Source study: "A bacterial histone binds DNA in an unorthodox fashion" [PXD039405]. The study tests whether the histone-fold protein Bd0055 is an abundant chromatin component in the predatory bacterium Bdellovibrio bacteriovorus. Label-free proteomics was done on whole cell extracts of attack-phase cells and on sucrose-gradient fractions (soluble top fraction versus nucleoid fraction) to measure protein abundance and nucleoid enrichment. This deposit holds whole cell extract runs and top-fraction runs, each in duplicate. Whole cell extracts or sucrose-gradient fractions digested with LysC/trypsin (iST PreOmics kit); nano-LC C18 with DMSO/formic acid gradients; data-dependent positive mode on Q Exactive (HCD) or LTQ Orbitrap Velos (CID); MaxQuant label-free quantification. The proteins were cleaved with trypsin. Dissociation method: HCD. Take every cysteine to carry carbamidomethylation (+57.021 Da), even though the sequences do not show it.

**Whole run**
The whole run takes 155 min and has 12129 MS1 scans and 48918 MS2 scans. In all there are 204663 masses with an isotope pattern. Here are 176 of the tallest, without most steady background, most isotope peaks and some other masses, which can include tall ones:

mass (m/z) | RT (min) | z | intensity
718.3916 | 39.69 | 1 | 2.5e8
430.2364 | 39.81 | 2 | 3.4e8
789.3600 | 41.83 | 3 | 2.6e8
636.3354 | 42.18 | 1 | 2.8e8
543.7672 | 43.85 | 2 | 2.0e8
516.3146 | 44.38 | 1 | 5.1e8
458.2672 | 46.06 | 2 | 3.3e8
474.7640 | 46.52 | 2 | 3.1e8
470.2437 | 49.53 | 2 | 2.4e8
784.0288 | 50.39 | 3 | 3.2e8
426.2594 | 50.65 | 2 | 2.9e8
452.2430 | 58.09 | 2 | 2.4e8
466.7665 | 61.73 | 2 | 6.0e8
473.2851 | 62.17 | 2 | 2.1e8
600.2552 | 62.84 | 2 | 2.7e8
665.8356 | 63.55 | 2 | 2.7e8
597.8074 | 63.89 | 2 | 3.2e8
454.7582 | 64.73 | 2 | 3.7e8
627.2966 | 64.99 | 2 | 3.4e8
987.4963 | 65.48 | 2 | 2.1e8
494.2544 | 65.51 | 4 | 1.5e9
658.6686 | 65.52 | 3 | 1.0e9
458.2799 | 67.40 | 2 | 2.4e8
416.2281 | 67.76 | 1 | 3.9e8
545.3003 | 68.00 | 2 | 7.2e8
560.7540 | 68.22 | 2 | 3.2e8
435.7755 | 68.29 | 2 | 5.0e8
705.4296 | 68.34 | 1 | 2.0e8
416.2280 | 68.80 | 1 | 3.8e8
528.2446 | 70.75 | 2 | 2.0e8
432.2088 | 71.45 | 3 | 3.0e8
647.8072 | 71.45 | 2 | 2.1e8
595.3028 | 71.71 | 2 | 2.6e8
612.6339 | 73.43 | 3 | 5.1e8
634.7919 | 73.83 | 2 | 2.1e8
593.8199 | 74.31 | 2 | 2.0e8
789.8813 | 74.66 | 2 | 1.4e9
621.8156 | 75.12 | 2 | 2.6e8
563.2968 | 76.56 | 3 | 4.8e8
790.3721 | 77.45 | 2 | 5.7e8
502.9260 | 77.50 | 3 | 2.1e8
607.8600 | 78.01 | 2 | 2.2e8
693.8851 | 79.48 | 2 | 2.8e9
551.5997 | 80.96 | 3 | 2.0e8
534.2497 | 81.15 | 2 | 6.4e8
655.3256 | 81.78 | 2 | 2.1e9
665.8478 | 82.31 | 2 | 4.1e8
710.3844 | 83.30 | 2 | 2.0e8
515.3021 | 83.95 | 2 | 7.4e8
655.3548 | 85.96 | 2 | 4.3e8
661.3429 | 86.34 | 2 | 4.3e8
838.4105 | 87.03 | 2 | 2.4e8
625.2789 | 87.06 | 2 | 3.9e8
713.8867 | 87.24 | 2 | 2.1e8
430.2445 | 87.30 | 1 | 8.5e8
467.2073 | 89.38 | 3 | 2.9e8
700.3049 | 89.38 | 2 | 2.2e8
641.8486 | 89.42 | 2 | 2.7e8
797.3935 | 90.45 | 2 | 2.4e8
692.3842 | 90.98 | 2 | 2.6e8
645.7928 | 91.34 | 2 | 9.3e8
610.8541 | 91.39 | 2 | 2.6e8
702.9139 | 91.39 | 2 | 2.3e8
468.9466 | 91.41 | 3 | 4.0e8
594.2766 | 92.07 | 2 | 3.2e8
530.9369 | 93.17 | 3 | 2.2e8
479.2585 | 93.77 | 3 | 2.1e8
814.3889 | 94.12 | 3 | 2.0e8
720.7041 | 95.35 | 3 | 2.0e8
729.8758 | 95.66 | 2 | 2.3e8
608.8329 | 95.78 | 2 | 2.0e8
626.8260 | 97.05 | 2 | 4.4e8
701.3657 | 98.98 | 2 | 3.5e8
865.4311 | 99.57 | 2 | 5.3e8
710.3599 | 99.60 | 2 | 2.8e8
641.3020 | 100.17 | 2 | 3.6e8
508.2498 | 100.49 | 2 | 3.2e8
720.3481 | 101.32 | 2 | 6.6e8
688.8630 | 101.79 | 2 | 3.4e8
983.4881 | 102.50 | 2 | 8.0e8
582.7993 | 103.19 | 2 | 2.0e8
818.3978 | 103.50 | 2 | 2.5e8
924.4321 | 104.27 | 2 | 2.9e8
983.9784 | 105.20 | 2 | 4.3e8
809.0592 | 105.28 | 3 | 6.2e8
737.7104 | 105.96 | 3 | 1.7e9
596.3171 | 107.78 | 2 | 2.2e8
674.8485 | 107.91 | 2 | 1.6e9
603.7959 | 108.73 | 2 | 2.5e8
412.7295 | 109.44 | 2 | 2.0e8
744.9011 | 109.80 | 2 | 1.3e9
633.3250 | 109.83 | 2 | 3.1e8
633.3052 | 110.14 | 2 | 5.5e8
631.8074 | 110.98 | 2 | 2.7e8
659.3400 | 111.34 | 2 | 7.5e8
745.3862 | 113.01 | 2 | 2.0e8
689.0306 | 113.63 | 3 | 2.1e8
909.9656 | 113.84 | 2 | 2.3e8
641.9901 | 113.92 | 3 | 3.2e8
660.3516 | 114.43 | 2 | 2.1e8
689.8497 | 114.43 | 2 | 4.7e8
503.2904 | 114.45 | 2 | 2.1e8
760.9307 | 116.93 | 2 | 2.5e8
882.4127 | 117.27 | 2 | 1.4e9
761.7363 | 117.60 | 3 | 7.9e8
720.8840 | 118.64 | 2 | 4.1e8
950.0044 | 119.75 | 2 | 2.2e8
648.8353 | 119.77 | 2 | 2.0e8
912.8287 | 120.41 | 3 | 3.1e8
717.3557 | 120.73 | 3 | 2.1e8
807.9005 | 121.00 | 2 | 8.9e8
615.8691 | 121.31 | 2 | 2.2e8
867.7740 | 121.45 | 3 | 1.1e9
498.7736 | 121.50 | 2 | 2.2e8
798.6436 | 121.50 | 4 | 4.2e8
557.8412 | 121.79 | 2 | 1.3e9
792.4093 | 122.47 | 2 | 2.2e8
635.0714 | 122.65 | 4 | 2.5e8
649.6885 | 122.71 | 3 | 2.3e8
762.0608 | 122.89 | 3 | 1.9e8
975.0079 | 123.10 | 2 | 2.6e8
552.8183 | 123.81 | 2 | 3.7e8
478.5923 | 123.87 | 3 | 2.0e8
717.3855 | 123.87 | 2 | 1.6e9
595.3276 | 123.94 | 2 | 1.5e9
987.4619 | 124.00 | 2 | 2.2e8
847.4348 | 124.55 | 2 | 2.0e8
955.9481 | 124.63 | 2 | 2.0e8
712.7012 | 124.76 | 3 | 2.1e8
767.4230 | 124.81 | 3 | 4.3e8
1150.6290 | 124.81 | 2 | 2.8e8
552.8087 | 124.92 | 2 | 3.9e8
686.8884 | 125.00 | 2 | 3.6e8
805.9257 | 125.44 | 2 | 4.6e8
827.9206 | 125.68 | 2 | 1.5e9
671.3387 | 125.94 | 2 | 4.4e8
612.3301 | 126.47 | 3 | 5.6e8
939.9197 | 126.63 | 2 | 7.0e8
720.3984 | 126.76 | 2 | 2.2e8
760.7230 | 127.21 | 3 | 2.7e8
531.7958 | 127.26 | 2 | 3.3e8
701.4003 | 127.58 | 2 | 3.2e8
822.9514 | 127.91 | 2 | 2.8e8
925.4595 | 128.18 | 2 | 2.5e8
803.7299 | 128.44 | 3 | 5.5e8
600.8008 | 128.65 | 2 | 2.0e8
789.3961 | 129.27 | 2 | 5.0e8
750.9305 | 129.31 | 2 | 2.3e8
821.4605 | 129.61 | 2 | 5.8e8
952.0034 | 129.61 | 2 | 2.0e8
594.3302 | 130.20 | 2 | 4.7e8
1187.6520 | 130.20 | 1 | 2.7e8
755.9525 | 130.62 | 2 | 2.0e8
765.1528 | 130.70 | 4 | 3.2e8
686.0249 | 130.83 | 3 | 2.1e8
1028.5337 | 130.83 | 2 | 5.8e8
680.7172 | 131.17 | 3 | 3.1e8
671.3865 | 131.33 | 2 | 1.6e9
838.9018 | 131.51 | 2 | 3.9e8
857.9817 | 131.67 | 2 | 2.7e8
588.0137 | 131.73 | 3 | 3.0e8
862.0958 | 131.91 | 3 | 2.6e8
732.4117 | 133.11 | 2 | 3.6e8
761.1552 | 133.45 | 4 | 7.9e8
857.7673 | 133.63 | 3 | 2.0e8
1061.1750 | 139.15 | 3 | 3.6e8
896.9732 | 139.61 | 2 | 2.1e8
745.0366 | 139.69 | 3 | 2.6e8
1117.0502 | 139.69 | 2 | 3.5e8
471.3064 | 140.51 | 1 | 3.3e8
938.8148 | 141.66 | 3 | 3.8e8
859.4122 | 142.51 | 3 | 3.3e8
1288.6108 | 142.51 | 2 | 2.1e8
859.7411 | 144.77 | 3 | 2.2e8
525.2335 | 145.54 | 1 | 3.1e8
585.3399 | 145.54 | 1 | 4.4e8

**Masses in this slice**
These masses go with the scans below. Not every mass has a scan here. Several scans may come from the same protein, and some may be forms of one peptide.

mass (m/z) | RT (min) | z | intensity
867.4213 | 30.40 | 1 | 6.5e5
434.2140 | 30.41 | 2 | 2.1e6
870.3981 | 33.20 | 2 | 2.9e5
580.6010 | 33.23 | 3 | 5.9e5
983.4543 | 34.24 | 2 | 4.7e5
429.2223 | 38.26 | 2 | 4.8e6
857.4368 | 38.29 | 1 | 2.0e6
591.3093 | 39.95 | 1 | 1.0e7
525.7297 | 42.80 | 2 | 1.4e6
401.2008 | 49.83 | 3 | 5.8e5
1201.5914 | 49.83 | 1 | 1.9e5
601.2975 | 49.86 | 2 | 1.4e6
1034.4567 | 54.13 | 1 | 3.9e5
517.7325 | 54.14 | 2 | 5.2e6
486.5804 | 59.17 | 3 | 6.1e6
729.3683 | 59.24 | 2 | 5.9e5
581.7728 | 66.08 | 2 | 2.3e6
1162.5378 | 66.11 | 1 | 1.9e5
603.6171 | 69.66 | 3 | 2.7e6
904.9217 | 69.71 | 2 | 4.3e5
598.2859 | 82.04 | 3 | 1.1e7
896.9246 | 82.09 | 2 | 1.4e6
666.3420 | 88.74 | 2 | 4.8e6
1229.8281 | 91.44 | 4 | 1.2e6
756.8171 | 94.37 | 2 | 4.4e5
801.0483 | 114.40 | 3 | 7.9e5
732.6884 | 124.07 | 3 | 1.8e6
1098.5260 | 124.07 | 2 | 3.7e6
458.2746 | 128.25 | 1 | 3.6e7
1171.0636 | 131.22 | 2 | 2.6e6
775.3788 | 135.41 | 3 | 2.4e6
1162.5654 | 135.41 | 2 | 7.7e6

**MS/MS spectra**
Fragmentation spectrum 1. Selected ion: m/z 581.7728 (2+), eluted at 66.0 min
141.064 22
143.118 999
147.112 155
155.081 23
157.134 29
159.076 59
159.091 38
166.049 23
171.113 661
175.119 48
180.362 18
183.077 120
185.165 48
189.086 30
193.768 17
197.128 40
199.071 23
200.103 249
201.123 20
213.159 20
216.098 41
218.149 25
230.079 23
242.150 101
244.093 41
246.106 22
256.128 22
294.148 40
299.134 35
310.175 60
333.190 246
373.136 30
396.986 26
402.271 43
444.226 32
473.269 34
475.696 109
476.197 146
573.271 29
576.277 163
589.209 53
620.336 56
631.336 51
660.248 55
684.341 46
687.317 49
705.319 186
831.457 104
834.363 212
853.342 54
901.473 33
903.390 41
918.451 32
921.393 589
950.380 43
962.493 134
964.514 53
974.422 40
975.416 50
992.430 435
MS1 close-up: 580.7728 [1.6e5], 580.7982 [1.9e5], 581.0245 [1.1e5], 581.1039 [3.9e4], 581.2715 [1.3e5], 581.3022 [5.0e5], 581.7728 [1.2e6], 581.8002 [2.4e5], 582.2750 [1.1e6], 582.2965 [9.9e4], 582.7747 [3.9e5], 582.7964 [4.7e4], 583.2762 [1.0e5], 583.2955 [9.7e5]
Proposed peptide: GLASEENEWK - 0.99
From: Uncharacterized protein (Bd1473, Q6MMZ6)
Ion assignments: 143.118 a2 | 171.113 b2 | 921.393 y7 | 992.430 y8 | 333.190 y2 | 834.363 y6 | 705.319 y5 | 576.277 y4 | 147.112 y1 | 242.150 b3 | 159.076 int. AS | 903.390 y7-H2O | 216.098 int. EN-CO | 244.093 int. EN | 974.422 y8-H2O | 159.091 imm W | 444.226 y3-H2O | 373.136 int. EEN | 141.064 int. AS-H2O

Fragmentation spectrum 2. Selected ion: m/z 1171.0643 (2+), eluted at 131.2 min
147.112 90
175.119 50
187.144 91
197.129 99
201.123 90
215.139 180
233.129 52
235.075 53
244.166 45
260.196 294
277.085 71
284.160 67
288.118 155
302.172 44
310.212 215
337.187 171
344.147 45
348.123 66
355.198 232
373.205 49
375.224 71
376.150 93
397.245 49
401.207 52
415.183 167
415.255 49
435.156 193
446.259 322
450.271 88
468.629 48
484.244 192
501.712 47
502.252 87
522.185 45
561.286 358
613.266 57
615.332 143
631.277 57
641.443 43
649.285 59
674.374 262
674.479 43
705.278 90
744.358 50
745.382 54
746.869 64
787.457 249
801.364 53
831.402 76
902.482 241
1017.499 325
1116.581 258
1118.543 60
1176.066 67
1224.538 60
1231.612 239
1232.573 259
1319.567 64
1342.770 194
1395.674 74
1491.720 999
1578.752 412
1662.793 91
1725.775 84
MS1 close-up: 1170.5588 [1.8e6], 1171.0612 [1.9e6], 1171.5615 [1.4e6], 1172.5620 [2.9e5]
Proposed peptide: ITLSAEM(+15.99)SPYDVDDLLDADIK isolated at M+1 - 0.99
From: Flagellar motor stator protein MotA (B9G79_03130, A0A1Z3N593)
Ion assignments: 1491.720 y13 | 1578.752 y14 | 561.286 y5 | 1017.499 y9 | 446.259 y4 | 260.196 y2 | 674.374 y6 | 1116.581 y10 | 787.457 y7 | 902.482 y8 | 1231.612 y11 | 310.212 b3-H2O | 435.156 int. SAEM(+15.99) | 215.139 b2 | 415.183 int. LDAD | 288.118 int. SAE | 615.332 b6 | 197.129 b2-H2O | 376.150 int. PYD | 187.144 a2 | 147.112 y1 | 201.123 int. LS | 1725.775 y15 | 831.402 b8-H2O | 375.224 y3 | 277.085 int. EM(+15.99) | 284.160 int. TLS-H2O | 348.123 int. AEM(+15.99) | 1224.538 b11 | 235.075 int. M(+15.99)S | 744.358 b7-H2O | 397.245 b4-H2O | 373.205 int. TLSA | 415.255 b4 | 344.147 int. DDL | 302.172 int. TLS

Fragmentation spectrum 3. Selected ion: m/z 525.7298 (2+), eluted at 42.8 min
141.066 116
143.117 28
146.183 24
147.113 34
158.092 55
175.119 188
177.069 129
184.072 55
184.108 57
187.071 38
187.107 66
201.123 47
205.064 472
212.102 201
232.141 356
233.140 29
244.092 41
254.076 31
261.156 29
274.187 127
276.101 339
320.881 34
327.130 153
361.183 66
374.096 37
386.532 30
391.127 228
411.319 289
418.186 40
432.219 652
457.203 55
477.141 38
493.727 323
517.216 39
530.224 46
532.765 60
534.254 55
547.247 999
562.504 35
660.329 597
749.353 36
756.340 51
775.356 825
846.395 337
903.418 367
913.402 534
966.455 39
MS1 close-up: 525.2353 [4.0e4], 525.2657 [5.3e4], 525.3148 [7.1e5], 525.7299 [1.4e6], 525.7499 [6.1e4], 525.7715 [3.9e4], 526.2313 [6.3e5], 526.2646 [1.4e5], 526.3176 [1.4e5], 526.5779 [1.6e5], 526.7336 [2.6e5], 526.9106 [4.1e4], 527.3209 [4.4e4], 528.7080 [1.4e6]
Proposed peptide: M(+15.99)GADIDAEGR - 0.99
From: Flagellar motor stator protein MotA (B9G79_03130, A0A1Z3N593)
Ion assignments: 547.247 y5 | 775.356 y7 | 432.219 y4 | 660.329 y6 | 205.064 b2 | 903.418 y9 | 232.141 y2 | 276.101 b3 | 846.395 y8 | 493.727 p-CH4SO++ | 391.127 b4 | 212.102 b3-CH4SO | 175.119 y1 | 327.130 b4-CH4SO | 177.069 a2 | 141.066 b2-CH4SO | 361.183 y3 | 158.092 y1-NH3 | 530.224 y5-NH3 | 244.092 int. GAD | 517.216 p-NH3++ | 187.071 int. AD

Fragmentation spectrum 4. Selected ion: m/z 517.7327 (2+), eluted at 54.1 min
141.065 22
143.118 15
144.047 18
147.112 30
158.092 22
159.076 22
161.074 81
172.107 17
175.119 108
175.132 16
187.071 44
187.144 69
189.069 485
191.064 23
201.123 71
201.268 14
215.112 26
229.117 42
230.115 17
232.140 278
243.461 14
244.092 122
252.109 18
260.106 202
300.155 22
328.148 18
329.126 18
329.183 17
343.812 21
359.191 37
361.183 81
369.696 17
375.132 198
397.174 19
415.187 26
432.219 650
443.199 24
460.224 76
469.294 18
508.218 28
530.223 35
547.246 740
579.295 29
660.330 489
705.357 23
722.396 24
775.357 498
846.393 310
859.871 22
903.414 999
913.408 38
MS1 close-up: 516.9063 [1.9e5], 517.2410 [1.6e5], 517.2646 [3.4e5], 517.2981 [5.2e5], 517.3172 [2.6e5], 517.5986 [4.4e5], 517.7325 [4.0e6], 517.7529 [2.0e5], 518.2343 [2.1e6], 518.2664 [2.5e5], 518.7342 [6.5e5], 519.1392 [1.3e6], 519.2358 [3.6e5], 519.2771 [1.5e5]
Compared with scan 3, the neutral mass is about 15.99 Da lighter. Recurring here: that scan's y2, y3, y4, y5, y6, y7, y8 and y9. Moved by the same mass: that scan's b2 to 189.069, b3 to 260.106, b4 to 375.132.
Proposed peptide: MGADIDAEGR - 0.99
From: Flagellar motor stator protein MotA (B9G79_03130, A0A1Z3N593)
Ion assignments: 903.414 y9 | 547.246 y5 | 432.219 y4 | 775.357 y7 | 660.330 y6 | 189.069 b2 | 846.393 y8 | 232.140 y2 | 260.106 b3 | 375.132 b4 | 244.092 int. GAD | 175.119 y1 | 161.074 a2 | 361.183 y3 | 201.123 int. DI-CO | 187.071 int. AD | 229.117 int. DI | 530.223 y5-NH3 | 215.112 y2-NH3 | 159.076 int. AD-CO | 158.092 y1-NH3 | 300.155 int. ADI

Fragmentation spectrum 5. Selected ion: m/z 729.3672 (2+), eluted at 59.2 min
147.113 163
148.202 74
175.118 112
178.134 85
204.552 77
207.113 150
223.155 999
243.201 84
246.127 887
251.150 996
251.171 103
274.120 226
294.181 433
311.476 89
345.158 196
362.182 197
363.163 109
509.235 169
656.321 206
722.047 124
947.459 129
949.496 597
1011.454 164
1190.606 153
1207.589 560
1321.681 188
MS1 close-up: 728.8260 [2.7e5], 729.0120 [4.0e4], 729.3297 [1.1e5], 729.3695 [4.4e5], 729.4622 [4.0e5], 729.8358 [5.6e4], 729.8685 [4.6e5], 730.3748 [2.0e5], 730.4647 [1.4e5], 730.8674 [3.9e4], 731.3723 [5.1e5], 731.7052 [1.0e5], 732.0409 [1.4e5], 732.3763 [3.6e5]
Proposed peptide: HIEEPDKSDIFK - 0.90
From: Flagellar motor stator protein MotA (B9G79_03130, A0A1Z3N593)
Ion assignments: 223.155 a2 | 251.150 b2 | 949.496 y8 | 1207.589 y10 | 294.181 y2 | 656.321 b11++ | 362.182 b3-H2O | 509.235 b4 | 147.113 y1

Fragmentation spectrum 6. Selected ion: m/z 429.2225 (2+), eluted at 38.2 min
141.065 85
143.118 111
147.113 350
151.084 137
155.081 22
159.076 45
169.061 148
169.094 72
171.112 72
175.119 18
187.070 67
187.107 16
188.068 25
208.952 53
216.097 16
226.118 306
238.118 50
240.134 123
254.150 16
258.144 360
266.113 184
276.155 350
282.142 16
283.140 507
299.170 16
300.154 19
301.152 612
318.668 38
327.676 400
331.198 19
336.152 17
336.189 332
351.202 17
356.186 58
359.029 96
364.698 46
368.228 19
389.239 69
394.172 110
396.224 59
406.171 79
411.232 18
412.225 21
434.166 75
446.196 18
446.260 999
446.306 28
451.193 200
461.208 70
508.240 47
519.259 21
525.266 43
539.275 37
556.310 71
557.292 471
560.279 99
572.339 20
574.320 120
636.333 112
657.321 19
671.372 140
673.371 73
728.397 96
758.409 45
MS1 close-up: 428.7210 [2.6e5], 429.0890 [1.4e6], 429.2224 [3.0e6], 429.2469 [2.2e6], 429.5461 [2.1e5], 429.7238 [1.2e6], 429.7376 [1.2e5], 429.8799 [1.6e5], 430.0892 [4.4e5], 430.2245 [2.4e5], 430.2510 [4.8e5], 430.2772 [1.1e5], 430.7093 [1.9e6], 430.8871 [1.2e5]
Proposed peptide: EGPQGIEK - 0.99
From: Flagellar motor stator protein MotA (B9G79_03130, A0A1Z3N593)
Ion assignments: 446.260 y4 | 283.140 int. GPQ | 557.292 y5-NH3 | 327.676 y6-NH3++ | 258.144 y2-H2O | 147.113 y1 | 276.155 y2 | 336.189 y6++ | 226.118 int. PQ | 451.193 b5-H2O | 266.113 b3-H2O | 169.061 b2-H2O | 671.372 y6 | 574.320 y5 | 143.118 int. GI-CO | 394.172 b4-H2O | 728.397 y7 | 171.112 int. GI | 556.310 y5-H2O | 389.239 y3 | 187.070 b2 | 396.224 int. PQGI | 356.186 y7-NH3++ | 364.698 y7++ | 159.076 a2 | 525.266 int. PQGIE | 155.081 int. GP | 300.154 int. GIE | 282.142 int. GIE-H2O | 299.170 int. QGI

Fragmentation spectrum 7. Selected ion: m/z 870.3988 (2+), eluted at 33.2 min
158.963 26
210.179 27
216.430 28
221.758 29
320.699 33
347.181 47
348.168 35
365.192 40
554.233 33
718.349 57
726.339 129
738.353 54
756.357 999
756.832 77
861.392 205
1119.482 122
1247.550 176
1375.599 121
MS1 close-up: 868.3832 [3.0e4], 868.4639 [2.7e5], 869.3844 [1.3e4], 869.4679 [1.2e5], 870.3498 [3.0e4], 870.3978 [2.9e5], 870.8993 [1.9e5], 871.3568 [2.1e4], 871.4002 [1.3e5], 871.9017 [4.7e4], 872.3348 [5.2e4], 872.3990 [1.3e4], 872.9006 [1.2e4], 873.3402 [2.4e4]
Proposed peptide: QVHQQAEENNQAMGR - 0.90
From: Uncharacterized protein (Bd1473, Q6MMZ6)
Ion assignments: 861.392 p-H2O++ | 1247.550 y11 | 1119.482 y10 | 1375.599 y12 | 756.832 y13++ | 347.181 b3-H2O | 365.192 b3 | 348.168 b3-NH3

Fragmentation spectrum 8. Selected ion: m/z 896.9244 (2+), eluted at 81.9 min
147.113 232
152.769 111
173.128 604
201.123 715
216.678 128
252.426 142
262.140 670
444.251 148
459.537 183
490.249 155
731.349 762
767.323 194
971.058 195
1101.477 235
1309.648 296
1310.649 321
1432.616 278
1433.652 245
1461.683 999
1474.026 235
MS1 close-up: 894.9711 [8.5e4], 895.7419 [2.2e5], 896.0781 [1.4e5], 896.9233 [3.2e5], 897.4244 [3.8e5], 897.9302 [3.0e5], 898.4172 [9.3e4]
Proposed peptide: SIMPEERPSFEEVDK - 0.90
From: Flagellar motor stator protein MotA (B9G79_03130, A0A1Z3N593)
Ion assignments: 1461.683 y12 | 731.349 y12++ | 201.123 b2 | 262.140 y2 | 173.128 a2 | 147.113 y1 | 490.249 y4

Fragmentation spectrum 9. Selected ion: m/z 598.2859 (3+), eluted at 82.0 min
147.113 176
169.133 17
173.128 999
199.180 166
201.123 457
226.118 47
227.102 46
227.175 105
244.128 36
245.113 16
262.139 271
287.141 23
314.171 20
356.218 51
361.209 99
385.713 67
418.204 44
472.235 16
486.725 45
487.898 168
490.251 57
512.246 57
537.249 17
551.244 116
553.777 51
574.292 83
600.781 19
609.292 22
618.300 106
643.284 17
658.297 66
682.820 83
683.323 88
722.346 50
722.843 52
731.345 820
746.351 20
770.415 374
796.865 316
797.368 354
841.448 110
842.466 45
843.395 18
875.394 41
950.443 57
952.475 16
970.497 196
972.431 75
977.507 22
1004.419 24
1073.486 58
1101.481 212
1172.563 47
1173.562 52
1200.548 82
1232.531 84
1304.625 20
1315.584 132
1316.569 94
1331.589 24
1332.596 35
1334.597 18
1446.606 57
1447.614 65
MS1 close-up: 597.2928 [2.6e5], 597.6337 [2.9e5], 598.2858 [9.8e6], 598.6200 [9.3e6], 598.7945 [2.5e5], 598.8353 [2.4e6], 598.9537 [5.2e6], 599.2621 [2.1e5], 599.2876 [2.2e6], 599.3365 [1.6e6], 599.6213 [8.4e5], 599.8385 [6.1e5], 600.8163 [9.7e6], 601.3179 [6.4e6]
The same neutral mass as scan 8, in a different charge state and at about the same time. Recurring here: scan 8's b2, y1, y2, y4 and y12++.
Proposed peptide: SIMPEERPSFEEVDK - 0.99
From: Flagellar motor stator protein MotA (B9G79_03130, A0A1Z3N593)
Ion assignments: 173.128 a2 | 731.345 y12++ | 201.123 b2 | 797.368 y13++ M+1 | 796.865 y13++ | 262.139 y2 | 147.113 y1 | 487.898 y12+++ | 618.300 y10++ | 361.209 y3 | 683.323 y11++ M+1 | 682.820 y11++ | 950.443 y8 | 490.251 y4 | 512.246 int. PEER | 722.843 y12-H2O++ M+1 | 553.777 y9++ | 722.346 y12-H2O++ | 227.102 int. PE | 244.128 y2-H2O | 609.292 y10-H2O++ | 843.395 b7 | 472.235 y4-H2O | 245.113 y2-NH3
Further peaks fit a co-eluting peptide: LLEAPVGVGGER (2+), giving 227.175 b2 | 356.218 b3 | 418.204 y4 | 574.292 y6 | 770.415 y8 | 841.448 y9 | 970.497 y10

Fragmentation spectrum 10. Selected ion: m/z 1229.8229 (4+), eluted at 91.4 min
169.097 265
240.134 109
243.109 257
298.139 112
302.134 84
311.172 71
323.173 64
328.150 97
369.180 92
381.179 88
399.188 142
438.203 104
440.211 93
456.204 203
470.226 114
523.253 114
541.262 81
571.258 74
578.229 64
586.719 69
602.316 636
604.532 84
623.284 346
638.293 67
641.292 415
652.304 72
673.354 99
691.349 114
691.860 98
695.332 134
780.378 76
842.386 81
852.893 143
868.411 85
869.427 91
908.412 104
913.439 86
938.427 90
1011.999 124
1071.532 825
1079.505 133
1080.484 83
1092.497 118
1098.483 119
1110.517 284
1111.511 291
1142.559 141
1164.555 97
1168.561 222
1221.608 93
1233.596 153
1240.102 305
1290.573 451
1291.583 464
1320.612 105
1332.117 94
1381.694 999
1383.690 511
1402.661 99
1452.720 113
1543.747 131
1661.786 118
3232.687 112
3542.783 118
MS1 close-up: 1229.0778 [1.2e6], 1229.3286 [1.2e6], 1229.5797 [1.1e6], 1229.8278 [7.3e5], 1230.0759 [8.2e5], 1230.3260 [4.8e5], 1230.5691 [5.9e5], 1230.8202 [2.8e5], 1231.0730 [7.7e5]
Proposed peptide: no confident match

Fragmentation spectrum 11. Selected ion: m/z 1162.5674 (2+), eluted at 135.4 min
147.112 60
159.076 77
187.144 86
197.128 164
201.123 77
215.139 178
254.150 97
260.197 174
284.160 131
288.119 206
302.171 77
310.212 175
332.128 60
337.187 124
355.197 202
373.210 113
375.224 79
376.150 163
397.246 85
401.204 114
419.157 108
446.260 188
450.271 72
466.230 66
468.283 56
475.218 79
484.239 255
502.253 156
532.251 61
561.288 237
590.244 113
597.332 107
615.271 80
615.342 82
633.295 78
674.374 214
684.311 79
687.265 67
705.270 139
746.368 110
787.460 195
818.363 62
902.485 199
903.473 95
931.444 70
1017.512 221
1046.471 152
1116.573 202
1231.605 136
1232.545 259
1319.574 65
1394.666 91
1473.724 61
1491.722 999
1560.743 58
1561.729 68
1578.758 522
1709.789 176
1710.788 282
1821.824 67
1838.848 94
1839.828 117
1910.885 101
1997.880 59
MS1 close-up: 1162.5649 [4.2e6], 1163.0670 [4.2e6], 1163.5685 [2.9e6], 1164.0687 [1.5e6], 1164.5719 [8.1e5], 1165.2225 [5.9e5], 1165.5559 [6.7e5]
Proposed peptide: ITLSAEMSPYDVDDLLDADIK - 0.99
From: Flagellar motor stator protein MotA (B9G79_03130, A0A1Z3N593)
Ion assignments: 1491.722 y13 | 1578.758 y14 | 1710.788 y15 M+1 | 561.288 y5 | 1017.512 y9 | 674.374 y6 | 288.119 int. SAE | 1116.573 y10 | 902.485 y8 | 787.460 y7 | 446.260 y4 | 215.139 b2 | 1709.789 y15 | 310.212 b3-H2O | 260.197 y2 | 197.128 b2-H2O | 376.150 int. PYD | 705.270 int. PYDVDD | 1231.605 y11 | 284.160 int. TLS-H2O | 401.204 int. LSAE | 590.244 int. PYDVD | 373.210 int. TLSA | 746.368 b7 | 419.157 int. SAEM | 597.332 b6-H2O | 1838.848 y16 | 1394.666 y12 | 187.144 a2 | 397.246 b4-H2O | 615.342 b6 | 475.218 int. PYDV | 375.224 y3 | 159.076 int. SA | 201.123 int. LS | 302.171 int. TLS | 1561.729 y14-NH3 | 1821.824 y16-NH3 | 1473.724 y13-H2O | 147.112 y1 | 332.128 int. AEM | 1560.743 y14-H2O | 468.283 b5-H2O

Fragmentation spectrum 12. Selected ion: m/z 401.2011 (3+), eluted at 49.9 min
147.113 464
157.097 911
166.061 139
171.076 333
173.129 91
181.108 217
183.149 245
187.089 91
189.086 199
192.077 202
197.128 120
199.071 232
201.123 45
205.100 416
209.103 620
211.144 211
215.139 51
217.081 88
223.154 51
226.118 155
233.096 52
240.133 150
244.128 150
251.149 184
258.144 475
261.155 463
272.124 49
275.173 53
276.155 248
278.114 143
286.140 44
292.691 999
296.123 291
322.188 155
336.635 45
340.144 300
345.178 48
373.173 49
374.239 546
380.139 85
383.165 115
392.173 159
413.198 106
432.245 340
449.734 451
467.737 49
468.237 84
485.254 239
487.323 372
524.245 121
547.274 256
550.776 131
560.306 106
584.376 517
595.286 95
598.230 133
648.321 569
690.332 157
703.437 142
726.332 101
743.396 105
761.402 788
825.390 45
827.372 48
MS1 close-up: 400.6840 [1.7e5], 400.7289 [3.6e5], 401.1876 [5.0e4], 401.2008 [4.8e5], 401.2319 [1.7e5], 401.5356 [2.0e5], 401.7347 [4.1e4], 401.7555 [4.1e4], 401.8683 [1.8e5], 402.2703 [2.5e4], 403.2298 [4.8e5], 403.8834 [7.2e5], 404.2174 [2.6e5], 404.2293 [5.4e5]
Proposed peptide: TMAHLTDGVEK - 0.99
From: Flagellar motor stator protein MotA (B9G79_03130, A0A1Z3N593)
Ion assignments: 761.402 y7 | 648.321 y6 | 258.144 y2-H2O | 147.113 y1 | 449.734 y8++ | 205.100 a2 | 432.245 y4 | 340.144 int. MAH | 547.274 y5 | 276.155 y2 | 485.254 y9++ | 322.188 int. AHL | 550.776 y10++ | 743.396 y7-H2O | 233.096 b2 | 272.124 int. DGV | 373.173 int. TDGV | 827.372 b8 | 286.140 int. GVE

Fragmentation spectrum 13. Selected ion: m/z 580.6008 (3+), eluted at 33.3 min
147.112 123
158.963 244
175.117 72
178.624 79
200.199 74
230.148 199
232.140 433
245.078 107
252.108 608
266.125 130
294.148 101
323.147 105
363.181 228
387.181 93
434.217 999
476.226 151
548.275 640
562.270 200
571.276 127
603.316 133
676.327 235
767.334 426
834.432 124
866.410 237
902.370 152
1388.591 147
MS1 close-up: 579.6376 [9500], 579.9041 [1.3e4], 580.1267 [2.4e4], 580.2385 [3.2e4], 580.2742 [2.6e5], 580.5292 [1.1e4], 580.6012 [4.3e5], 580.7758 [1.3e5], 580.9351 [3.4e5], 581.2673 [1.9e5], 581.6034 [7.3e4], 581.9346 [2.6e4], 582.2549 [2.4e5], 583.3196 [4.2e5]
Proposed peptide: QVHQQAEENNQAMGR - 0.90
From: Uncharacterized protein (Bd1473, Q6MMZ6)
Ion assignments: 434.217 y4 | 232.140 y2 | 676.327 y6 | 363.181 y3 | 562.270 y5 | 902.370 y8-NH3 | 476.226 b4-NH3 | 266.125 int. HQ | 175.117 y1

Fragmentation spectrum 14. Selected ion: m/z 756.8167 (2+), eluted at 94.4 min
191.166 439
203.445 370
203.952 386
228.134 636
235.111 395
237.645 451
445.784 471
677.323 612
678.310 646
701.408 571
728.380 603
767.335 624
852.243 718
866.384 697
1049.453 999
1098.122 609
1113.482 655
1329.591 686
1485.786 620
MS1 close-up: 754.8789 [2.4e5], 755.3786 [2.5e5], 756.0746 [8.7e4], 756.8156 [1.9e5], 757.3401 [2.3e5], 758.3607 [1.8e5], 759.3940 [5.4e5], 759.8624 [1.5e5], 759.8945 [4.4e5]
Proposed peptide: unassigned

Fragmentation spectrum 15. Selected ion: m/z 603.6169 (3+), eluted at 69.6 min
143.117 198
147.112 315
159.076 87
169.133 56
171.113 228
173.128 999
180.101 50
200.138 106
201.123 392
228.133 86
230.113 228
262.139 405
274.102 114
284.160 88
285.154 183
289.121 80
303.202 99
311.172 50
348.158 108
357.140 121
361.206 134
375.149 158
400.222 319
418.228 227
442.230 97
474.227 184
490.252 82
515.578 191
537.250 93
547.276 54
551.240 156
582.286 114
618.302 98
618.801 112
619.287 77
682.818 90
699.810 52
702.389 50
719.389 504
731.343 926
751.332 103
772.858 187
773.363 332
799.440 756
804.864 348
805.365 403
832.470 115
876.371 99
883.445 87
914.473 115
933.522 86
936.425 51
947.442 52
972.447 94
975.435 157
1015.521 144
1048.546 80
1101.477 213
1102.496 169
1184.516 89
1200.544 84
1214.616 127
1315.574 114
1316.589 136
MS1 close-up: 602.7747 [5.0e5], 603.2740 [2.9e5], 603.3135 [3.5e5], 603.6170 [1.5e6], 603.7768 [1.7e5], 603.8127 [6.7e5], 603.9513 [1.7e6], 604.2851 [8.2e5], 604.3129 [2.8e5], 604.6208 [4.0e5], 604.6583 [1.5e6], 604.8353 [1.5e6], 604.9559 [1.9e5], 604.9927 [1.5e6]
Relative to scan 9, the neutral mass is about 15.99 Da heavier. The peaks in common include scan 9's b2, y1, y2, y3, y4, y10++, y11++ and y12++. Shifted by that mass, divided by the ion's charge: scan 9's y13++ to 804.864.
Proposed peptide: SIM(+15.99)PEERPSFEEVDK - 0.99
From: Flagellar motor stator protein MotA (B9G79_03130, A0A1Z3N593)
Ion assignments: 173.128 a2 | 731.343 y12++ | 262.139 y2 | 805.365 y13++ M+1 | 201.123 b2 | 804.864 y13++ | 773.363 y13-CH4SO++ M+1 | 147.112 y1 | 772.858 y13-CH4SO++ | 361.206 y3 | 582.286 p-CH4SO+++ | 618.801 y10++ M+1 | 348.158 b3 | 618.302 y10++ | 682.818 y11++ | 284.160 b3-CH4SO | 490.252 y4 | 619.287 y5

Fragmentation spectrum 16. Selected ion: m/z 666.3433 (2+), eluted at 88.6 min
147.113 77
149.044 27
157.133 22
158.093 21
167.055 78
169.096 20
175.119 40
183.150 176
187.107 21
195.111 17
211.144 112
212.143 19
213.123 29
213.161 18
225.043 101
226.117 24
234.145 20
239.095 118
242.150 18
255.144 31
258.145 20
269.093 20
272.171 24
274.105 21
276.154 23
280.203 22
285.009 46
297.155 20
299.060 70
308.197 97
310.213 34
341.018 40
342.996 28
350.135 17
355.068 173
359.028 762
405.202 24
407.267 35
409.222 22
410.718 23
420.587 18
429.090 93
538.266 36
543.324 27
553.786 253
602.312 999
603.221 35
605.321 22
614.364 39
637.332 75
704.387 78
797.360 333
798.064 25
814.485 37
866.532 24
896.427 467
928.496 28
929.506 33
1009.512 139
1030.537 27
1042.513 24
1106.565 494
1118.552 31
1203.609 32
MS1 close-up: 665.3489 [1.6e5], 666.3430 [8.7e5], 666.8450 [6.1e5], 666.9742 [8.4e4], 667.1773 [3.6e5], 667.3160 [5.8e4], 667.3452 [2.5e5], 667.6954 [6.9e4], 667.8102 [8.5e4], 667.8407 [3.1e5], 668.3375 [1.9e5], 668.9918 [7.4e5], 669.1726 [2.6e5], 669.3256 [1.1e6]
Proposed peptide: GAPPIVCVEYAR - 0.99
From: Flagellar motor stator protein MotA (B9G79_03130, A0A1Z3N593)
Ion assignments: 602.312 y10++ | 1106.565 y9 | 896.427 y7 | 797.360 y6 | 553.786 y9++ | 183.150 int. PI-CO | 1009.512 y8 | 211.144 int. PI | 308.197 int. PPI | 637.332 y5 | 175.119 y1 | 538.266 y4 | 407.267 int. PPIV | 310.213 int. PIV | 1203.609 y10 | 226.117 b3 | 409.222 y3 | 158.093 y1-NH3 | 169.096 int. AP | 213.161 int. IV | 195.111 int. PP

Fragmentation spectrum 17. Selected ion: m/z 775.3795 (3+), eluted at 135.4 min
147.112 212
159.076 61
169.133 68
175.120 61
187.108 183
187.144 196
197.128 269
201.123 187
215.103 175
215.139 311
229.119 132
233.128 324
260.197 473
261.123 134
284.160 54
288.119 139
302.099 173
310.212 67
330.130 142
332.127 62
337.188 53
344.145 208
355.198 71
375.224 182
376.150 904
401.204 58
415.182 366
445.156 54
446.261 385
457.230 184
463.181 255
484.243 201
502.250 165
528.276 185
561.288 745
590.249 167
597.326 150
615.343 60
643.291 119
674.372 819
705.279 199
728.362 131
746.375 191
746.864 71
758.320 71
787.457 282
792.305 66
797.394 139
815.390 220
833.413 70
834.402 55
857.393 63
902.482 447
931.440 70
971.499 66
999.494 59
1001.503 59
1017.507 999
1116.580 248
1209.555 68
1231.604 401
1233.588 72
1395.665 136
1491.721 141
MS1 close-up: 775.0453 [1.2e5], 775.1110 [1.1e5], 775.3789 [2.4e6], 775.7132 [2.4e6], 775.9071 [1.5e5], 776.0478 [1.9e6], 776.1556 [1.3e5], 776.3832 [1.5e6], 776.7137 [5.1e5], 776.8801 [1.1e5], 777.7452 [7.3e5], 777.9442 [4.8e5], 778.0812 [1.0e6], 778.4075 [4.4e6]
Same neutral mass as scan 11, in a different charge state and at about the same time. Shared peaks include scan 11's y5, y6, y7, y8, y9, y10, y11 and y13.
Proposed peptide: ITLSAEMSPYDVDDLLDADIK - 0.99
From: Flagellar motor stator protein MotA (B9G79_03130, A0A1Z3N593)
Ion assignments: 1017.507 y9 | 376.150 int. PYD | 674.372 y6 | 561.288 y5 | 260.197 y2 | 902.482 y8 | 1231.604 y11 | 446.261 y4 | 415.182 int. LDAD | 233.128 int. PY-CO | 215.139 b2 | 787.457 y7 | 197.128 b2-H2O | 463.181 int. SPYD | 1116.580 y10 | 815.390 b8-H2O | 147.112 y1 | 344.145 int. DDL | 187.144 a2 | 746.375 b7 | 201.123 int. LS | 457.230 int. DDLL | 187.108 int. DV-CO | 375.224 y3 | 215.103 int. DV | 302.099 int. DAD | 590.249 int. PYDVD | 597.326 b6-H2O | 330.130 int. DVD | 1491.721 y13 | 288.119 int. SAE | 261.123 int. PY | 229.119 int. DL | 728.362 b7-H2O | 833.413 b8 | 310.212 b3-H2O | 332.127 int. AEM | 159.076 int. SA | 999.494 y9-H2O | 401.204 int. LSAE | 445.156 int. DVDD

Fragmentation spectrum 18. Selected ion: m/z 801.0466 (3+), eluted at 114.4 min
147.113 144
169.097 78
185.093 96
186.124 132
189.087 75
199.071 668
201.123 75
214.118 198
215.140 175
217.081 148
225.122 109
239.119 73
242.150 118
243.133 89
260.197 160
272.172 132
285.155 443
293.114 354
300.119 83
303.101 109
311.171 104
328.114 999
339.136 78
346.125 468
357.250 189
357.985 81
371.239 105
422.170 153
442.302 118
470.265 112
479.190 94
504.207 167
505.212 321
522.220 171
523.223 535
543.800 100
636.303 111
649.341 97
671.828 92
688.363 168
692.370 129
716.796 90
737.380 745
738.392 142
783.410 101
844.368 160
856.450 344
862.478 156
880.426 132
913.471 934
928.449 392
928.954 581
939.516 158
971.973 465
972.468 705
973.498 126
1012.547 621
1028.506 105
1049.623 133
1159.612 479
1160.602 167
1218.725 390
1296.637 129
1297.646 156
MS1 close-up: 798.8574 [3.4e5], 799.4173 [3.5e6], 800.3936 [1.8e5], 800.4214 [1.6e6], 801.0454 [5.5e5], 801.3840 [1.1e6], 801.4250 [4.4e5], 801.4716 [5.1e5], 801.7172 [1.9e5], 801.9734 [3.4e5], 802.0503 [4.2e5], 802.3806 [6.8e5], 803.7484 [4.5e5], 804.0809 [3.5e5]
Proposed peptide: DTEISPAFDEHFVGPASTEVPR - 0.99
From: NAD-dependent protein deacylase (cobB, Q6MJJ2)
Ion assignments: 328.114 b3-H2O | 913.471 y9 | 972.468 y18++ M+1 | 199.071 b2-H2O | 1012.547 y10 | 928.954 y17++ M+1 | 1159.612 y11 | 346.125 b3 | 971.973 y18++ | 928.449 y17++ | 856.450 y8 | 215.140 int. EI-CO | 688.363 y6 | 217.081 b2 | 186.124 y3++ | 272.172 y2 | 225.122 int. EI-H2O | 371.239 y3 | 1028.506 y19++ | 185.093 int. SP | 243.133 int. EI | 169.097 int. PA | 189.087 a2 | 201.123 int. IS
Further peaks fit a co-eluting peptide: GGVAVGLAQELHIPIK (2+), giving 147.113 y1 | 214.118 b3 | 260.197 y2 | 285.155 b4 | 357.250 y3 | 1218.725 y11

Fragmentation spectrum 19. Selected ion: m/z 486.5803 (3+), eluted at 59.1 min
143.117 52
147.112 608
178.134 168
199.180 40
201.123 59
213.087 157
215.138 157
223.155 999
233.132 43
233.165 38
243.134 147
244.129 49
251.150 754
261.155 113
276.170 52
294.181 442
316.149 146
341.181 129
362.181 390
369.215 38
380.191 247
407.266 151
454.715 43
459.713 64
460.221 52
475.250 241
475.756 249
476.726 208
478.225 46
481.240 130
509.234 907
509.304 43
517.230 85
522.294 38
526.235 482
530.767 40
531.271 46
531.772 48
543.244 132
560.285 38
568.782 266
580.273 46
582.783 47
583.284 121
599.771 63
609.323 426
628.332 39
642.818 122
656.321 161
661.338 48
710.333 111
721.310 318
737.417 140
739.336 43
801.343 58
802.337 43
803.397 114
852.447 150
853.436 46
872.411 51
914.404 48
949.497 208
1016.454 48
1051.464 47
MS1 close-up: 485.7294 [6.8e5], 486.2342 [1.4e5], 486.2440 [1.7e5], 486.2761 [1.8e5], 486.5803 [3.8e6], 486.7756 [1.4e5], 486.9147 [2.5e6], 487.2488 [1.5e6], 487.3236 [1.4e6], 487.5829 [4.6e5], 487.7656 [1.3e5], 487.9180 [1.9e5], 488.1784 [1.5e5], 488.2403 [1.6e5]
Same neutral mass as scan 5, in a different charge state and at about the same time. Recurring here: scan 5's b2, b4, b11++, y1, y2 and y8.
Proposed peptide: HIEEPDKSDIFK - 0.99
From: Flagellar motor stator protein MotA (B9G79_03130, A0A1Z3N593)
Ion assignments: 223.155 a2 | 509.234 b4 | 251.150 b2 | 147.112 y1 | 526.235 b9++ | 294.181 y2 | 609.323 y5 | 362.181 b3-H2O | 721.310 b6 | 475.756 y8++ M+1 | 380.191 b3 | 475.250 y8++ | 949.497 y8 | 656.321 b11++ | 215.138 int. IE-CO | 213.087 int. PD | 407.266 y3 | 852.447 y7 | 243.134 int. IE | 316.149 int. SDI | 737.417 y6 | 481.240 a4 | 341.181 int. PDK | 517.230 b9-H2O++ | 459.713 b8-H2O++ | 276.170 y2-H2O | 244.129 int. DK | 531.772 y9-H2O++ M+2 | 1051.464 b9 | 582.783 b10++ | 531.271 y9-H2O++ M+1 | 530.767 y9-H2O++ | 522.294 y4 | 369.215 y6++

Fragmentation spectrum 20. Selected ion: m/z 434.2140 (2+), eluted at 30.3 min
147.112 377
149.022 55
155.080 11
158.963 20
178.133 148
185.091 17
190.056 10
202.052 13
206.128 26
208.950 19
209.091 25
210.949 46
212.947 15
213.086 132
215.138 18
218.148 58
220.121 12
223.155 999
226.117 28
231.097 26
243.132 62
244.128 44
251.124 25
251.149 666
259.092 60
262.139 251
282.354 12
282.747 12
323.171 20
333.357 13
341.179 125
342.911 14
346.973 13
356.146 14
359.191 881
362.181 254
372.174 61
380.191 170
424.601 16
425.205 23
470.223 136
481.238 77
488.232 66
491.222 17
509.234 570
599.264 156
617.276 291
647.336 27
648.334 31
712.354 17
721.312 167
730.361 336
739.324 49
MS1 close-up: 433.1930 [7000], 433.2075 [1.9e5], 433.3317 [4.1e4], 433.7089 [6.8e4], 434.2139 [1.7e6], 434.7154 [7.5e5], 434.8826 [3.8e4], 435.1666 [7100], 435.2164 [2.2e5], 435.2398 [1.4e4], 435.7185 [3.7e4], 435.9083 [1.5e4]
Relative to scan 19, the neutral mass is about 590.31 Da lighter. Shared peaks include that scan's b2, b3, b4, b6 and y1. Shifted by that mass: scan 19's y7 to 262.139 (y2 here), y8 to 359.191 (y3 here).
Proposed peptide: HIEEPDK - 0.99
From: Flagellar motor stator protein MotA (B9G79_03130, A0A1Z3N593)
Ion assignments: 223.155 a2 | 359.191 y3 | 251.149 b2 | 509.234 b4 | 147.112 y1 | 730.361 y6 | 617.276 y5 | 362.181 b3-H2O | 262.139 y2 | 380.191 b3 | 721.312 b6 | 599.264 y5-H2O | 470.223 y4-H2O | 213.086 int. PD | 341.179 y3-H2O | 481.238 a4 | 488.232 y4 | 243.132 int. IE | 372.174 int. IEE | 259.092 int. EE | 244.128 y2-H2O | 231.097 int. EE-CO | 425.205 p-H2O++ | 215.138 int. IE-CO | 712.354 y6-H2O | 491.222 b4-H2O | 185.091 int. PD-CO | 356.146 int. EEP

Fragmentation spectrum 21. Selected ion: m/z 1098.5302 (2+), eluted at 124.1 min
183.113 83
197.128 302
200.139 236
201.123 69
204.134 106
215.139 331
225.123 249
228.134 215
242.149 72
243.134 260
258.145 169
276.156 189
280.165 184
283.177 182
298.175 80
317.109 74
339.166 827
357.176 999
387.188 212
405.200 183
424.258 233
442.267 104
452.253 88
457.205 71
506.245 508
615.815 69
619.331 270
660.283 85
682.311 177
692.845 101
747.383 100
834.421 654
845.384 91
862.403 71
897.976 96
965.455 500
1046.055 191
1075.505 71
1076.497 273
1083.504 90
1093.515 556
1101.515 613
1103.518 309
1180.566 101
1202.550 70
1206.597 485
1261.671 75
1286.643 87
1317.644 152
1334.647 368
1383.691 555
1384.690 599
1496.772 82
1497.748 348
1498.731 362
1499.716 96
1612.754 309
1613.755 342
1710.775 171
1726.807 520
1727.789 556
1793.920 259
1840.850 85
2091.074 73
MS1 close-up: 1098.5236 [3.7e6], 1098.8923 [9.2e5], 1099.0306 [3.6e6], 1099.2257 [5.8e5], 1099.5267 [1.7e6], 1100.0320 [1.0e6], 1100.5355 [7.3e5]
Proposed peptide: ELNINDYQLQMSQLTEEK - 0.99
From: Uncharacterized protein (Bd1473, Q6MMZ6)
Ion assignments: 357.176 b3 | 339.166 b3-H2O | 834.421 y7 | 1093.515 y9 | 1726.807 y14 | 506.245 y4 | 965.455 y8 | 1206.597 y10 | 1334.647 y11 | 1497.748 y12 | 1613.755 y13 M+1 | 215.139 a2 | 1612.754 y13 | 1103.518 b9 | 1076.497 y9-NH3 | 619.331 y5 | 243.134 b2 | 225.123 b2-H2O | 200.139 int. LN-CO | 228.134 int. LN | 387.188 y3-H2O | 276.156 y2 | 405.200 y3 | 682.311 b6-NH3 | 258.145 y2-H2O | 1317.644 y11-NH3 | 747.383 y6 | 845.384 b7-NH3 | 452.253 b4-H2O | 242.149 int. QL | 862.403 b7 | 1075.505 y9-H2O | 457.205 int. NIND

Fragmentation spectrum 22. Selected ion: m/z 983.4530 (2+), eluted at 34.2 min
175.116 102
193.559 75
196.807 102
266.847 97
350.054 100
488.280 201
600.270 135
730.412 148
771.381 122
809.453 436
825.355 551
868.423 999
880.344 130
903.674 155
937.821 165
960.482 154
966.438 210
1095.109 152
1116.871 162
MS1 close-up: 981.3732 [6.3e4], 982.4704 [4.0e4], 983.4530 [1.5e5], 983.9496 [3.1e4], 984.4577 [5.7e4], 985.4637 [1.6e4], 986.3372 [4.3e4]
Proposed peptide: not identified

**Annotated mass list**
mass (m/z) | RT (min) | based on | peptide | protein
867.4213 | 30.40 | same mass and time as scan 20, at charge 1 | HIEEPDK | Flagellar motor stator protein MotA (A0A1Z3N593)
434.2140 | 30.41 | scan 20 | HIEEPDK | Flagellar motor stator protein MotA (A0A1Z3N593)
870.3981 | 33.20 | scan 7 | QVHQQAEENNQAMGR | Uncharacterized protein (Q6MMZ6)
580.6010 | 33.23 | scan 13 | QVHQQAEENNQAMGR | Uncharacterized protein (Q6MMZ6)
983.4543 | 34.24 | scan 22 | unknown | -
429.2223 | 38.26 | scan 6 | EGPQGIEK | Flagellar motor stator protein MotA (A0A1Z3N593)
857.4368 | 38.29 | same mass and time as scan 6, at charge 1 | EGPQGIEK | Flagellar motor stator protein MotA (A0A1Z3N593)
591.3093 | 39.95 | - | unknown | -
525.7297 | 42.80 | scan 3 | M(+15.99)GADIDAEGR | Flagellar motor stator protein MotA (A0A1Z3N593)
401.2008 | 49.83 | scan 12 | TMAHLTDGVEK | Flagellar motor stator protein MotA (A0A1Z3N593)
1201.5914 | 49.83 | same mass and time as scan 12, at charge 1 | TMAHLTDGVEK | Flagellar motor stator protein MotA (A0A1Z3N593)
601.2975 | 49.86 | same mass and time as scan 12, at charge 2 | TMAHLTDGVEK | Flagellar motor stator protein MotA (A0A1Z3N593)
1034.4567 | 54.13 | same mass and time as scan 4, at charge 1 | MGADIDAEGR | Flagellar motor stator protein MotA (A0A1Z3N593)
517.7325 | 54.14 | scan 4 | MGADIDAEGR | Flagellar motor stator protein MotA (A0A1Z3N593)
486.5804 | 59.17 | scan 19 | HIEEPDKSDIFK | Flagellar motor stator protein MotA (A0A1Z3N593)
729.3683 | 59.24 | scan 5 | HIEEPDKSDIFK | Flagellar motor stator protein MotA (A0A1Z3N593)
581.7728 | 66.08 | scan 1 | GLASEENEWK | Uncharacterized protein (Q6MMZ6)
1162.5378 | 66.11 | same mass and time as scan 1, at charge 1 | GLASEENEWK | Uncharacterized protein (Q6MMZ6)
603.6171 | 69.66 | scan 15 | SIM(+15.99)PEERPSFEEVDK | Flagellar motor stator protein MotA (A0A1Z3N593)
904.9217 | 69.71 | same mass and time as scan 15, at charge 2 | SIM(+15.99)PEERPSFEEVDK | Flagellar motor stator protein MotA (A0A1Z3N593)
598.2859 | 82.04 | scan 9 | SIMPEERPSFEEVDK | Flagellar motor stator protein MotA (A0A1Z3N593)
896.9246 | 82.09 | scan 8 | SIMPEERPSFEEVDK | Flagellar motor stator protein MotA (A0A1Z3N593)
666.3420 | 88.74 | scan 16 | GAPPIVCVEYAR | Flagellar motor stator protein MotA (A0A1Z3N593)
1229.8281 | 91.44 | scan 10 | unknown | -
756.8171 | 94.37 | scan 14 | unknown | -
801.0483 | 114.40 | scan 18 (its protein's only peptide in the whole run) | DTEISPAFDEHFVGPASTEVPR | cobB (rests on one peptide)
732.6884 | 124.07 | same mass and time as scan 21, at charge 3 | ELNINDYQLQMSQLTEEK | Uncharacterized protein (Q6MMZ6)
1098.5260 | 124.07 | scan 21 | ELNINDYQLQMSQLTEEK | Uncharacterized protein (Q6MMZ6)
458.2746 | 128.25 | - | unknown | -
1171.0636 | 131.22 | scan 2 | ITLSAEM(+15.99)SPYDVDDLLDADIK isolated at M+1 | Flagellar motor stator protein MotA (A0A1Z3N593)
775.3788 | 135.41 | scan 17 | ITLSAEMSPYDVDDLLDADIK | Flagellar motor stator protein MotA (A0A1Z3N593)
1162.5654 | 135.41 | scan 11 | ITLSAEMSPYDVDDLLDADIK | Flagellar motor stator protein MotA (A0A1Z3N593)

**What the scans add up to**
- Scans 1, 7, 13 and 21: 3 peptides of Uncharacterized protein (Bd1473, Q6MMZ6). These scans cover residues 76-90, 134-151 and 174-183 of its 217 residues.
- Scans 2, 3, 4, 5, 6, 8, 9, 11, 12, 15, 16, 17, 19 and 20: 8 peptides of Flagellar motor stator protein MotA (B9G79_03130, A0A1Z3N593). These scans cover residues 93-112, 133-153, 188-198, 228-237, 252-263 and 265-279 of its 288 residues.